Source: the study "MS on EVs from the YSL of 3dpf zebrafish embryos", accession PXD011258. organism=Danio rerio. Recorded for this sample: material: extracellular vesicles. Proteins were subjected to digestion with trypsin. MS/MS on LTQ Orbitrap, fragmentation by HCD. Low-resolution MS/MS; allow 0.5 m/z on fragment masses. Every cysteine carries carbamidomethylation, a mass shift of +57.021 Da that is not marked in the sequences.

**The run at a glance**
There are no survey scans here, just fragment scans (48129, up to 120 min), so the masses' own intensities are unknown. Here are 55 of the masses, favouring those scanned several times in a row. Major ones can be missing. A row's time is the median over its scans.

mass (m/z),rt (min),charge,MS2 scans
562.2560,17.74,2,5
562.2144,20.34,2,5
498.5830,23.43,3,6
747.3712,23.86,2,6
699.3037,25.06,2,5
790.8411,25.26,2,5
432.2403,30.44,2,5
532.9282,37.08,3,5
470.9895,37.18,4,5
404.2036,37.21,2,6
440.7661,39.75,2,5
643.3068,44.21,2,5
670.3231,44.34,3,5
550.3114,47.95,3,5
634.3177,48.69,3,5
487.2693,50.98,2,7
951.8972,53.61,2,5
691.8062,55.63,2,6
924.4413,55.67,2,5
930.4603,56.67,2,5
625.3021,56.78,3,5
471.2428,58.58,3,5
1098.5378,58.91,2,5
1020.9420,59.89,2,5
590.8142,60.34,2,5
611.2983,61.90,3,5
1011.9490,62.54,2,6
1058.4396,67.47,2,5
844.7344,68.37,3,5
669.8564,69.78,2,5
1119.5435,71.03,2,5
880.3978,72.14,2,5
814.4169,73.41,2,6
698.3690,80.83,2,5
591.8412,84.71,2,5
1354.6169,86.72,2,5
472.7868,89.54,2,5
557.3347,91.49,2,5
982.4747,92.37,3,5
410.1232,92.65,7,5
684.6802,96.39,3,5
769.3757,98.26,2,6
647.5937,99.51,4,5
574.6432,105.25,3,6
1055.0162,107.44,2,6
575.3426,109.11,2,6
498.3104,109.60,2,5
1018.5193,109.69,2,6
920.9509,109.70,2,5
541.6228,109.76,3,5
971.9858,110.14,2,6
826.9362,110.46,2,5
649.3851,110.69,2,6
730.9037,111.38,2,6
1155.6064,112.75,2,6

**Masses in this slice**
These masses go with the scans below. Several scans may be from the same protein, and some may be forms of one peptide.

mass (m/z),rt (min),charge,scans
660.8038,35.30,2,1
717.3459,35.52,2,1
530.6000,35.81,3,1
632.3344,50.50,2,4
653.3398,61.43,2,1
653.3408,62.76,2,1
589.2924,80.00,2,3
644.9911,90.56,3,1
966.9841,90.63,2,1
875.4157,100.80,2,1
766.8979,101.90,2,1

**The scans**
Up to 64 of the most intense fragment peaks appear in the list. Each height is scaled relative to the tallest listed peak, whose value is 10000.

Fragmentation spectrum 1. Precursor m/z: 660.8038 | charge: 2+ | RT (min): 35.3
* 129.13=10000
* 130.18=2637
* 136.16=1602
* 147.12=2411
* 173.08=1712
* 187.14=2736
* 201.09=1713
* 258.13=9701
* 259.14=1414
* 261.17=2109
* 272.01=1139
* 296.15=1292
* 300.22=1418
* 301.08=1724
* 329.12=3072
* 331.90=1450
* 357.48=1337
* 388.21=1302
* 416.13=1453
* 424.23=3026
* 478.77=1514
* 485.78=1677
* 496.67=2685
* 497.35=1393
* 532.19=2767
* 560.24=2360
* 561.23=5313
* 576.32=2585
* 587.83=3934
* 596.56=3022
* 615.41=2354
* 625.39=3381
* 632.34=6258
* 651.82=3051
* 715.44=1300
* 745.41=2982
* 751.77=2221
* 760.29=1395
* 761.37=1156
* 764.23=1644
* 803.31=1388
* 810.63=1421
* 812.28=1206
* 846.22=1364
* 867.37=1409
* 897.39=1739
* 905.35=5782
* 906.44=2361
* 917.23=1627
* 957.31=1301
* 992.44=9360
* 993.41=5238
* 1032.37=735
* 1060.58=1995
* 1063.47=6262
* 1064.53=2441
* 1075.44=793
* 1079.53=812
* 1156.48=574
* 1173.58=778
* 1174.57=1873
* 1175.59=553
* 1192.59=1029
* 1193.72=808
Peak labels: 147.12 is y1 | 261.17 is y2 | 424.23 is y3 | 561.23 is y4 | 632.34 is y5 | 745.41 is y6 | 905.35 is y7 | 992.44 is y8 | 496.67 is y8++ | 1063.47 is y9 | 532.19 is y9++ | 1192.59 is y10 | 625.39 is y11++ | 258.13 is b3 | 329.12 is b4 | 416.13 is b5 | 576.32 is b6 | 760.29 is b8 | 897.39 is b9 | 1060.58 is b10 | 1156.48 is b11-H2O | 301.08 is a4 | 388.21 is a5 | 1032.37 is a10 | 129.13 is b2 or y1-H2O | 587.83 is b11++ or y10-H2O++ | 1174.57 is b11 or y10-H2O | 651.82 is prec-H2O++ | 136.16 is imm. Y | 906.44 is y7 isotope | 993.41 is y8 isotope | 1064.53 is y9 isotope | 1193.72 is y10 isotope
Proposed sequence: AGEASCLAHYNK [very high, 99%]
From: a variant or close relative of Histone cluster 1 H2A family member 4 (hist1h2a4, A0AC58IZF0)

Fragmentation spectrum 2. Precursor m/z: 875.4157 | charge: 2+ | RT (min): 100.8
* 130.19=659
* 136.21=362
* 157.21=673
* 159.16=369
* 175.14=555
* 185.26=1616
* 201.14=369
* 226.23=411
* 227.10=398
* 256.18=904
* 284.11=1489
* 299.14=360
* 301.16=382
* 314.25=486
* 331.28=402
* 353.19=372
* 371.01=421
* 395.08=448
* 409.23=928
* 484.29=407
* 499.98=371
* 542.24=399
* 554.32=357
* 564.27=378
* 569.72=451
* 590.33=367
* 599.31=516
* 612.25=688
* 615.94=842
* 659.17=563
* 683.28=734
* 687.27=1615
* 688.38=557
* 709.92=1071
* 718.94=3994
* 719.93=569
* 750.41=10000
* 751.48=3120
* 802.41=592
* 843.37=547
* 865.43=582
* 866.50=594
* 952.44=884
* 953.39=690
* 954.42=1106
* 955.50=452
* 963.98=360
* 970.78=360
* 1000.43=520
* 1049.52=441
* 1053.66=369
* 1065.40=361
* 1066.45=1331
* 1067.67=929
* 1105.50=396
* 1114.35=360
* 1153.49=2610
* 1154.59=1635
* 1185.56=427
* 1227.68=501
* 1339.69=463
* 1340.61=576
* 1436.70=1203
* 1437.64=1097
Peak labels: 175.14 is y1 | 409.23 is y3 | 750.41 is y6 | 865.43 is y7 | 952.44 is y8 | 1066.45 is y9 | 1153.49 is y10 | 1339.69 is y11 | 1436.70 is y12 | 718.94 is y12++ | 185.26 is b2 | 314.25 is b3 | 1000.43 is b9 | 1049.52 is y9-NH3 | 709.92 is y12-H2O++ | 866.50 is prec-H2O++ | 159.16 is imm. W | 751.48 is y6 isotope | 1154.59 is y10 isotope | 1437.64 is y12 isotope
Proposed sequence: LAEPWSNSDPPFSFR [very high, 99%]
From: Integrin beta-4 isoform X1 (itgb4, A0AC58G6C8)

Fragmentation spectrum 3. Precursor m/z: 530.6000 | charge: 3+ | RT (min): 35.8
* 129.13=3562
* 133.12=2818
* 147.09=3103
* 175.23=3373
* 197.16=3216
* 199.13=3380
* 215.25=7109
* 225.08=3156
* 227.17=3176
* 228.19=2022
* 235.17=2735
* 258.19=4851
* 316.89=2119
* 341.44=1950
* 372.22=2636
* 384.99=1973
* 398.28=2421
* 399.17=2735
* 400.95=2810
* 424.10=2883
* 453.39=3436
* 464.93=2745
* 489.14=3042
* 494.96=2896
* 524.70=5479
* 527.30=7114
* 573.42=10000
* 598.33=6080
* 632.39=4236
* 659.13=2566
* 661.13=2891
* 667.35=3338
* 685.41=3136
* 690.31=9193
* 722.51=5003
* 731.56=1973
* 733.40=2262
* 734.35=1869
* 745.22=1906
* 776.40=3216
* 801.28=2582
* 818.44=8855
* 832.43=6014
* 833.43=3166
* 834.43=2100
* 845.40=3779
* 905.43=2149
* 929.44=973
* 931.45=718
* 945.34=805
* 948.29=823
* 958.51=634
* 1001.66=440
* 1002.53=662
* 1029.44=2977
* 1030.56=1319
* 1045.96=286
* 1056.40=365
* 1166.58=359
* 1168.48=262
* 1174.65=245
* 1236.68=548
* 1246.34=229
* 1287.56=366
Compared with scan 1, this peptide measures about 269.19 Da heavier. Recurring here: that scan's y1, y3, y5 and y7. Shifted by that mass: scan 1's b3 to 527.30 (b5 here), b4 to 598.33 (b6 here), b5 to 685.41 (b7 here), b6 to 845.40 (b8 here), b8 to 1029.44 (b10 here).
Peak labels: 147.09 is y1 | 424.10 is y3 | 632.39 is y5 | 316.89 is y5++ | 905.43 is y7 | 453.39 is y7++ | 661.13 is y12++ | 398.28 is b4 | 527.30 is b5 | 598.33 is b6 | 685.41 is b7 | 845.40 is b8 | 958.51 is b9 | 1029.44 is b10 | 1166.58 is b11 | 722.51 is b13++ | 1174.65 is y10-H2O | 129.13 is a1 or y1-H2O | 524.70 is prec-H2O+++ | 1030.56 is b10 isotope
Proposed sequence: RIAGEASCLAHYNK [very high, 99%]
From: a variant or close relative of Histone cluster 1 H2A family member 4 (hist1h2a4, A0AC58IZF0)

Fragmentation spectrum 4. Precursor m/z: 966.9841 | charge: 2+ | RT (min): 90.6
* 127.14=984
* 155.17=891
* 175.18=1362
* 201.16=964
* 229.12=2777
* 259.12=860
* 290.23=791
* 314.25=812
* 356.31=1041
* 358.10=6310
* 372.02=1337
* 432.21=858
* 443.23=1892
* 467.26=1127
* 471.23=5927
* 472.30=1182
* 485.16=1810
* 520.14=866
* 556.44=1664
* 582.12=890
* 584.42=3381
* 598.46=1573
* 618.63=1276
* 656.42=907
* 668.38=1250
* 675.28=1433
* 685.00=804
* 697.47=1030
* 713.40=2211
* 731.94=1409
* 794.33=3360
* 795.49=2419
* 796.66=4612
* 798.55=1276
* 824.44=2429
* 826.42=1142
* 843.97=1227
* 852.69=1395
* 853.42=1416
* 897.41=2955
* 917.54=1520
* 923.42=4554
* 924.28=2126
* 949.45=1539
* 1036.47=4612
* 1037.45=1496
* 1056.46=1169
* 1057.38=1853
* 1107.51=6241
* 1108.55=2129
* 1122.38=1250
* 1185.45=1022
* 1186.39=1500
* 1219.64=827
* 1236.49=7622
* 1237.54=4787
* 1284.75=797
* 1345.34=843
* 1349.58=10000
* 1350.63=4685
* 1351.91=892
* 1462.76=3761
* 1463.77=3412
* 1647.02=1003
Peak labels: 175.18 is y1 | 290.23 is y2 | 794.33 is y6 | 923.42 is y7 | 1036.47 is y8 | 1107.51 is y9 | 1236.49 is y10 | 1349.58 is y11 | 675.28 is y11++ | 1462.76 is y12 | 731.94 is y12++ | 853.42 is y14++ | 917.54 is y15++ | 229.12 is b2 | 358.10 is b3 | 471.23 is b4 | 584.42 is b5 | 697.47 is b6 | 826.42 is b7 | 897.41 is b8 | 843.97 is y14-H2O++ | 201.16 is a2 | 443.23 is a4 | 798.55 is a7 | 472.30 is b4 isotope | 924.28 is y7 isotope | 1037.45 is y8 isotope | 1108.55 is y9 isotope | 1237.54 is y10 isotope | 1350.63 is y11 isotope | 1463.77 is y12 isotope
Proposed sequence: VEEIILEAIESCKEDR [very high, 99%]
From: Heterochromatin protein 1-binding protein 3 (hp1bp3, A0A8M1NV21)

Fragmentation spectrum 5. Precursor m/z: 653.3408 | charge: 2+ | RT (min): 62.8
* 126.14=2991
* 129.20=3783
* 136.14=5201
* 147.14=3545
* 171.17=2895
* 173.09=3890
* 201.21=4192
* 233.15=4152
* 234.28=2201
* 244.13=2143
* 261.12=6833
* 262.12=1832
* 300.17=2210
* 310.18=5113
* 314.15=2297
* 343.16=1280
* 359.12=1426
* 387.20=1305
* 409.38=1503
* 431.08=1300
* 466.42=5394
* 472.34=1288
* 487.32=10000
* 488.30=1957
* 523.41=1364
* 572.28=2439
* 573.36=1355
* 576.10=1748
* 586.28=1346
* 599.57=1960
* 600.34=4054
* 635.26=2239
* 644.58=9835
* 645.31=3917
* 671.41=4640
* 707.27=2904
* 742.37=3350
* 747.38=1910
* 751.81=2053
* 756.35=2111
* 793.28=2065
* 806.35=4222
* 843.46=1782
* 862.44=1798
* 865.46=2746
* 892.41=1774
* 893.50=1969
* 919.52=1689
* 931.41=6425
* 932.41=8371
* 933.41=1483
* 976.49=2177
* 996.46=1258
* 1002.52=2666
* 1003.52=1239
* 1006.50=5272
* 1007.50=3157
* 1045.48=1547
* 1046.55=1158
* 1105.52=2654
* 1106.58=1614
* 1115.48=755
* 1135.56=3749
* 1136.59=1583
Peak labels: 147.14 is y1 | 310.18 is y2 | 409.38 is y3 | 572.28 is y4 | 343.16 is y5++ | 756.35 is y6 | 919.52 is y7 | 1006.50 is y8 | 1135.56 is y9 | 171.17 is b1 | 300.17 is b2 | 387.20 is b3 | 996.46 is b8 | 129.20 is y1-H2O | 359.12 is a3 | 644.58 is prec-H2O++ | 645.31 is prec-NH3++ | 136.14 is imm. Y | 1007.50 is y8 isotope | 1136.59 is y9 isotope
Proposed sequence: [+42.0106]-KESYAIYVYK [moderate, 70%]; K[+42.0106]ESYAIYVYK [very low, 15%]
The doubt is over which residue is modified.
From: Histone cluster 1 H2A family member 4 (hist1h2a4, A0AC58IZF0) (or a close relative)

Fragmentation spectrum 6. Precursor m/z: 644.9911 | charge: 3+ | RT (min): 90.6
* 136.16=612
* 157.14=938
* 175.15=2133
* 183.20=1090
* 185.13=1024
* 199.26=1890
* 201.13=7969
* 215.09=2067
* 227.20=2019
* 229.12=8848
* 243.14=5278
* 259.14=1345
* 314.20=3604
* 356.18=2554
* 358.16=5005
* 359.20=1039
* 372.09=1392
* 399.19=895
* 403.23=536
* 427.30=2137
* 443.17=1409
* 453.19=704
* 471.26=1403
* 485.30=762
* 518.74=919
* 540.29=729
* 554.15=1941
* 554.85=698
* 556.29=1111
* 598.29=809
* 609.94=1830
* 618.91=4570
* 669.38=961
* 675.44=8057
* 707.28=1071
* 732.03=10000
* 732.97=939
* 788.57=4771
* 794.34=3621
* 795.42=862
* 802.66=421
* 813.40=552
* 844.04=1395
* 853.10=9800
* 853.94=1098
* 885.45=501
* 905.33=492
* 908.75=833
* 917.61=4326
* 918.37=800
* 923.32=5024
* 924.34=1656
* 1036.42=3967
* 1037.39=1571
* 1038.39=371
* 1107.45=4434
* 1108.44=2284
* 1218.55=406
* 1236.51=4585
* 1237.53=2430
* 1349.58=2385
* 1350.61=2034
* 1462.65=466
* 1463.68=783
Same neutral mass as scan 4, in a different charge state and at about the same time. The peaks in common include scan 4's y9, y10, y11, y11++, y12, y12++, y14++ and y15++.
Peak labels: 175.15 is y1 | 707.28 is y5 | 794.34 is y6 | 923.32 is y7 | 1036.42 is y8 | 518.74 is y8++ | 1107.45 is y9 | 554.15 is y9++ | 1236.51 is y10 | 618.91 is y10++ | 1349.58 is y11 | 675.44 is y11++ | 1462.65 is y12 | 732.03 is y12++ | 788.57 is y13++ | 853.10 is y14++ | 917.61 is y15++ | 229.12 is b2 | 358.16 is b3 | 471.26 is b4 | 157.14 is y1-H2O | 905.33 is y7-H2O | 1218.55 is y10-H2O | 609.94 is y10-H2O++ | 844.04 is y14-H2O++ | 453.19 is b4-H2O | 813.40 is b14-H2O++ | 201.13 is a2 | 443.17 is a4 | 556.29 is a5 | 669.38 is a6 | 359.20 is b3 isotope | 795.42 is y6 isotope | 924.34 is y7 isotope | 1037.39 is y8 isotope | 1108.44 is y9 isotope | 1237.53 is y10 isotope | 1350.61 is y11 isotope
Proposed sequence: VEEIILEAIESCKEDR [very high, 99%]
From: Heterochromatin protein 1-binding protein 3 (hp1bp3, A0A8M1NV21)

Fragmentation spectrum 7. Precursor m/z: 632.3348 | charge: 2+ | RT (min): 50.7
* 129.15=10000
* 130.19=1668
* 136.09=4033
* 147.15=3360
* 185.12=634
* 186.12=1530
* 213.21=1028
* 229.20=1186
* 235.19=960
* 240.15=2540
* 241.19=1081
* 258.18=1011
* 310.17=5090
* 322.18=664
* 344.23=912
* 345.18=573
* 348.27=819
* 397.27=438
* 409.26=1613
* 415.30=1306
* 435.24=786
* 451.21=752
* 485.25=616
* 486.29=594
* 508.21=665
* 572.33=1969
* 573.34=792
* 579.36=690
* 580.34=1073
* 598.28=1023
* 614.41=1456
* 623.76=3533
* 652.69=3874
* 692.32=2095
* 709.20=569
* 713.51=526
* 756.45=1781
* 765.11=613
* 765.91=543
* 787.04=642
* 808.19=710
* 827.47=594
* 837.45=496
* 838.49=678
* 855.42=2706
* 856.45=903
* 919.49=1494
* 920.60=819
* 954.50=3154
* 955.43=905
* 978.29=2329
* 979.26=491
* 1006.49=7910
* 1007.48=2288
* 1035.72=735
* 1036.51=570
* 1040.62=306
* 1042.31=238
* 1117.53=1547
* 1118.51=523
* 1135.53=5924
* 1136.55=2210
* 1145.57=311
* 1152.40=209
Peak labels: 147.15 is y1 | 310.17 is y2 | 409.26 is y3 | 572.33 is y4 | 756.45 is y6 | 919.49 is y7 | 1006.49 is y8 | 1135.53 is y9 | 258.18 is b2 | 345.18 is b3 | 508.21 is b4 | 579.36 is b5 | 692.32 is b6 | 855.42 is b7 | 954.50 is b8 | 1117.53 is b9 | 129.15 is y1-H2O | 240.15 is b2-H2O | 837.45 is b7-H2O | 838.49 is b7-NH3 | 827.47 is a7 | 623.76 is prec-H2O++ | 136.09 is imm. Y | 573.34 is y4 isotope | 856.45 is b7 isotope | 920.60 is y7 isotope | 955.43 is b8 isotope | 1007.48 is y8 isotope | 1136.55 is y9 isotope
Proposed sequence: KESYAIYVYK [very high, 99%]
From: Histone cluster 1 H2A family member 4 (hist1h2a4, A0AC58IZF0) (or a close relative)

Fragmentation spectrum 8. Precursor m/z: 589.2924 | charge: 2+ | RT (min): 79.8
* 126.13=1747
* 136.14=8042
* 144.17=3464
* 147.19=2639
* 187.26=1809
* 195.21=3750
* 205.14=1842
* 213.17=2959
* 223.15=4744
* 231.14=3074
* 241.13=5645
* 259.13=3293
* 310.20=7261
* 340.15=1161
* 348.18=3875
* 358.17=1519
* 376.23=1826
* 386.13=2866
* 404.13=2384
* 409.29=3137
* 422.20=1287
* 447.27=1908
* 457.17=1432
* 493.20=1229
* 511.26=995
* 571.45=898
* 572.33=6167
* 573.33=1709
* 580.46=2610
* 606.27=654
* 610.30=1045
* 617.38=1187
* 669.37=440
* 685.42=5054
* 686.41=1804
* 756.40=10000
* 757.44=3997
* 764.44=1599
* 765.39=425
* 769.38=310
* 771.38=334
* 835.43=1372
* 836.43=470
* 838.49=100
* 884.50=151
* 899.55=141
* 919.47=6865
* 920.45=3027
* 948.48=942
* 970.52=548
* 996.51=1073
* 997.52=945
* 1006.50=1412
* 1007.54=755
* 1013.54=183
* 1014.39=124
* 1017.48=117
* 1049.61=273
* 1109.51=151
Relative to scan 7, this peptide measures about 86.08 Da lighter. The peaks in common include that scan's y1, y2, y3, y4, y6, y7 and y8. Moved by the same mass: that scan's b3 to 259.13 (b2 here), b4 to 422.20 (b3 here), b5 to 493.20 (b4 here), b6 to 606.27 (b5 here), b7 to 769.38 (b6 here).
Peak labels: 147.19 is y1 | 310.20 is y2 | 409.29 is y3 | 572.33 is y4 | 685.42 is y5 | 756.40 is y6 | 919.47 is y7 | 1006.50 is y8 | 259.13 is b2 | 422.20 is b3 | 493.20 is b4 | 606.27 is b5 | 769.38 is b6 | 241.13 is b2-H2O | 404.13 is b3-H2O | 1013.54 is b8-H2O | 144.17 is a1 | 231.14 is a2 | 580.46 is prec-H2O++ | 136.14 is imm. Y | 573.33 is y4 isotope | 686.41 is y5 isotope | 757.44 is y6 isotope | 920.45 is y7 isotope | 1007.54 is y8 isotope | 1014.39 is b8-H2O isotope
Proposed sequence: [+42.0106]-ESYAIYVYK [high, 85%]; none of these [very low, 15%]
From: Histone cluster 1 H2A family member 4 (hist1h2a4, A0AC58IZF0) (or a close relative)

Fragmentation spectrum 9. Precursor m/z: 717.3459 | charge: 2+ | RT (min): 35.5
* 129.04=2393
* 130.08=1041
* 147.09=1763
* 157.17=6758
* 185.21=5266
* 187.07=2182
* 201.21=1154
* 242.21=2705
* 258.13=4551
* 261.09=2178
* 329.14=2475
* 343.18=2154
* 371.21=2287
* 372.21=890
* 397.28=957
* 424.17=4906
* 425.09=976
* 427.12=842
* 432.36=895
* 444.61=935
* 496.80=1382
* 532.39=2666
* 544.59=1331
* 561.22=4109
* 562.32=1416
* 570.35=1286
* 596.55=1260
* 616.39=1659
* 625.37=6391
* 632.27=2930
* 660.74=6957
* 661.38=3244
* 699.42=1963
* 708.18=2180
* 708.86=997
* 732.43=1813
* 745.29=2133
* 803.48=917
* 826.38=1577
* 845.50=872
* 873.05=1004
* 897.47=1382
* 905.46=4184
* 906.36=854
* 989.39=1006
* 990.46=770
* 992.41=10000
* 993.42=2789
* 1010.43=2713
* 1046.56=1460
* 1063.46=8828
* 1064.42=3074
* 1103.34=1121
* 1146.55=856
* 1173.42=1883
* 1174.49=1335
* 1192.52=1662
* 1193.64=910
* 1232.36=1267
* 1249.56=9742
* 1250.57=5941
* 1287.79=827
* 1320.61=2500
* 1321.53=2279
Relative to scan 1, this peptide measures about 113.08 Da heavier. Shared peaks include that scan's y5, y6, y7, y8, y9, y9++, y10 and y11++. Shifted by that mass: scan 1's b3 to 371.21 (b4 here), b9 to 1010.43 (b10 here), b10 to 1173.42 (b11 here).
Peak labels: 147.09 is y1 | 261.09 is y2 | 424.17 is y3 | 561.22 is y4 | 632.27 is y5 | 745.29 is y6 | 905.46 is y7 | 992.41 is y8 | 1063.46 is y9 | 532.39 is y9++ | 1192.52 is y10 | 1249.56 is y11 | 625.37 is y11++ | 1320.61 is y12 | 660.74 is y12++ | 185.21 is b2 | 242.21 is b3 | 371.21 is b4 | 1010.43 is b10 | 1173.42 is b11 | 129.04 is y1-H2O | 157.17 is a2 | 343.18 is a4 | 496.80 is y8++ or b10-H2O++ | 708.18 is prec-H2O++ | 425.09 is y3 isotope | 562.32 is y4 isotope | 906.36 is y7 isotope | 993.42 is y8 isotope | 1064.42 is y9 isotope | 1193.64 is y10 isotope | 1250.57 is y11 isotope | 1321.53 is y12 isotope
Proposed sequence: IAGEASCLAHYNK [very high, 99%]
From: a variant or close relative of Histone cluster 1 H2A family member 4 (hist1h2a4, A0AC58IZF0)

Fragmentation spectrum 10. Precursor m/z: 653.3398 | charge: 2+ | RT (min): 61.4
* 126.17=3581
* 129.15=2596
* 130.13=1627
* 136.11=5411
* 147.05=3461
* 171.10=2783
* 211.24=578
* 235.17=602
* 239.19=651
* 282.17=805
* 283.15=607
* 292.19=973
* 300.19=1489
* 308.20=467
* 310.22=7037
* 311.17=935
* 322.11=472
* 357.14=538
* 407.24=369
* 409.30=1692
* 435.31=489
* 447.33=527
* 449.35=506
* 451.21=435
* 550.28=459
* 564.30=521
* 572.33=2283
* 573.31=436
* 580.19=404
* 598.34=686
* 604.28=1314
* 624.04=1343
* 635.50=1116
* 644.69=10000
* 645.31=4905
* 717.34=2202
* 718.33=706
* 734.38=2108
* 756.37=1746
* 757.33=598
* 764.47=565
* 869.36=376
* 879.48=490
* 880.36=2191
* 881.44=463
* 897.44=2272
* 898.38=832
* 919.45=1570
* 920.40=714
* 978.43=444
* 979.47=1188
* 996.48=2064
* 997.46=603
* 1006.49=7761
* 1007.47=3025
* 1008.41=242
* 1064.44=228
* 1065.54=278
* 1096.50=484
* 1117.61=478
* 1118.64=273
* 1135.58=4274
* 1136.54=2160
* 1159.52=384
Compared with scan 7, this peptide measures about 42.01 Da heavier. The peaks in common include that scan's y1, y2, y3, y4, y6, y7, y8 and y9. Moved by the same mass: scan 7's b2 to 300.19, b4 to 550.28, b6 to 734.38, b7 to 897.44, b8 to 996.48.
Peak labels: 147.05 is y1 | 310.22 is y2 | 409.30 is y3 | 572.33 is y4 | 756.37 is y6 | 919.45 is y7 | 1006.49 is y8 | 1135.58 is y9 | 171.10 is b1 | 300.19 is b2 | 550.28 is b4 | 734.38 is b6 | 897.44 is b7 | 996.48 is b8 | 1159.52 is b9 | 129.15 is y1-H2O | 292.19 is y2-H2O | 1117.61 is y9-H2O | 282.17 is b2-H2O | 604.28 is b5-NH3 | 717.34 is b6-NH3 | 879.48 is b7-H2O | 880.36 is b7-NH3 | 978.43 is b8-H2O | 979.47 is b8-NH3 | 644.69 is prec-H2O++ | 645.31 is prec-NH3++ | 136.11 is imm. Y | 573.31 is y4 isotope | 718.33 is b6-NH3 isotope | 757.33 is y6 isotope | 881.44 is b7-NH3 isotope | 898.38 is b7 isotope | 920.40 is y7 isotope | 997.46 is b8 isotope | 1007.47 is y8 isotope | 1118.64 is y9-H2O isotope | 1136.54 is y9 isotope
Proposed sequence: [+42.0106]-KESYAIYVYK [high, 90%]
From: Histone cluster 1 H2A family member 4 (hist1h2a4, A0AC58IZF0) (or a close relative)

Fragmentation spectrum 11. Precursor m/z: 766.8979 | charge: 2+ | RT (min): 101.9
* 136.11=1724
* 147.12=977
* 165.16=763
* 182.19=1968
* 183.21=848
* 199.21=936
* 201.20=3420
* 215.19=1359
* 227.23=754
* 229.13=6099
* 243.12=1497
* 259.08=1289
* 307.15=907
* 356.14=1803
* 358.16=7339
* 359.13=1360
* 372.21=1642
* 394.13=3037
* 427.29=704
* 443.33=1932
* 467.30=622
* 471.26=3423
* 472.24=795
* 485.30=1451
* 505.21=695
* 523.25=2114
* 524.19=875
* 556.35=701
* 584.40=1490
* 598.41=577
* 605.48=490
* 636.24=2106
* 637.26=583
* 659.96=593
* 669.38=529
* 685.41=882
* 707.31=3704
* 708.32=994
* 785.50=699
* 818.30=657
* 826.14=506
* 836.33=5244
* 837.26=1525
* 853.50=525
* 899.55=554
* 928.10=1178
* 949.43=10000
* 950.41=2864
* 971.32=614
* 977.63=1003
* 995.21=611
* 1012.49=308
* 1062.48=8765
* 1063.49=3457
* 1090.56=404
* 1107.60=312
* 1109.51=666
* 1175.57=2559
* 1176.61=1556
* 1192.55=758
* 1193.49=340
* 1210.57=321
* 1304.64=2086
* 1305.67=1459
Relative to scan 6, the neutral mass is about 400.17 Da lighter. Recurring here: scan 6's b2, b3 and b4. Shifted by that mass: scan 6's y5 to 307.15 (y2 here), y6 to 394.13 (y3 here), y7 to 523.25 (y4 here), y8 to 636.24 (y5 here), y9 to 707.31 (y6 here).
Peak labels: 147.12 is y1 | 307.15 is y2 | 394.13 is y3 | 523.25 is y4 | 636.24 is y5 | 707.31 is y6 | 836.33 is y7 | 949.43 is y8 | 1062.48 is y9 | 1175.57 is y10 | 1304.64 is y11 | 229.13 is b2 | 358.16 is b3 | 471.26 is b4 | 584.40 is b5 | 505.21 is y4-H2O | 818.30 is y7-H2O | 201.20 is a2 | 556.35 is a5 | 669.38 is a6 | 359.13 is b3 isotope | 472.24 is b4 isotope | 524.19 is y4 isotope | 637.26 is y5 isotope | 708.32 is y6 isotope | 837.26 is y7 isotope | 950.41 is y8 isotope | 1063.49 is y9 isotope | 1176.61 is y10 isotope | 1305.67 is y11 isotope
Proposed sequence: VEEIILEAIESCK [very high, 99%]
From: Heterochromatin protein 1-binding protein 3 (hp1bp3, A0A8M1NV21)

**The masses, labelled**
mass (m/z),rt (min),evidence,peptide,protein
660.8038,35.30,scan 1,AGEASCLAHYNK,a variant or close relative of hist1h2a4
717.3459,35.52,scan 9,IAGEASCLAHYNK,a variant or close relative of hist1h2a4
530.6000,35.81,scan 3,RIAGEASCLAHYNK,a variant or close relative of hist1h2a4
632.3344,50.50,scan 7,KESYAIYVYK,hist1h2a4 (or a close relative)
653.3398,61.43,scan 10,[+42.0106]-KESYAIYVYK,hist1h2a4 (or a close relative)
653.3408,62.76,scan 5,[+42.0106]-KESYAIYVYK (site uncertain),hist1h2a4 (or a close relative)
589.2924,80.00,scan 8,[+42.0106]-ESYAIYVYK,hist1h2a4 (or a close relative)
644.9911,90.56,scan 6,VEEIILEAIESCKEDR,hp1bp3
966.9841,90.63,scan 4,VEEIILEAIESCKEDR,hp1bp3
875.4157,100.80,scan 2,LAEPWSNSDPPFSFR,itgb4
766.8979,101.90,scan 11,VEEIILEAIESCK,hp1bp3

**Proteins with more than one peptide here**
- Scans 1, 3, 5, 7, 8, 9 and 10: 5 peptides of Histone cluster 1 H2A family member 4 (hist1h2a4, A0AC58IZF0) or of its close relatives.
- Scans 4, 6 and 11: 2 peptides of Heterochromatin protein 1-binding protein 3 (hp1bp3, A0A8M1NV21). These scans cover residues 138-153 of its 549 residues.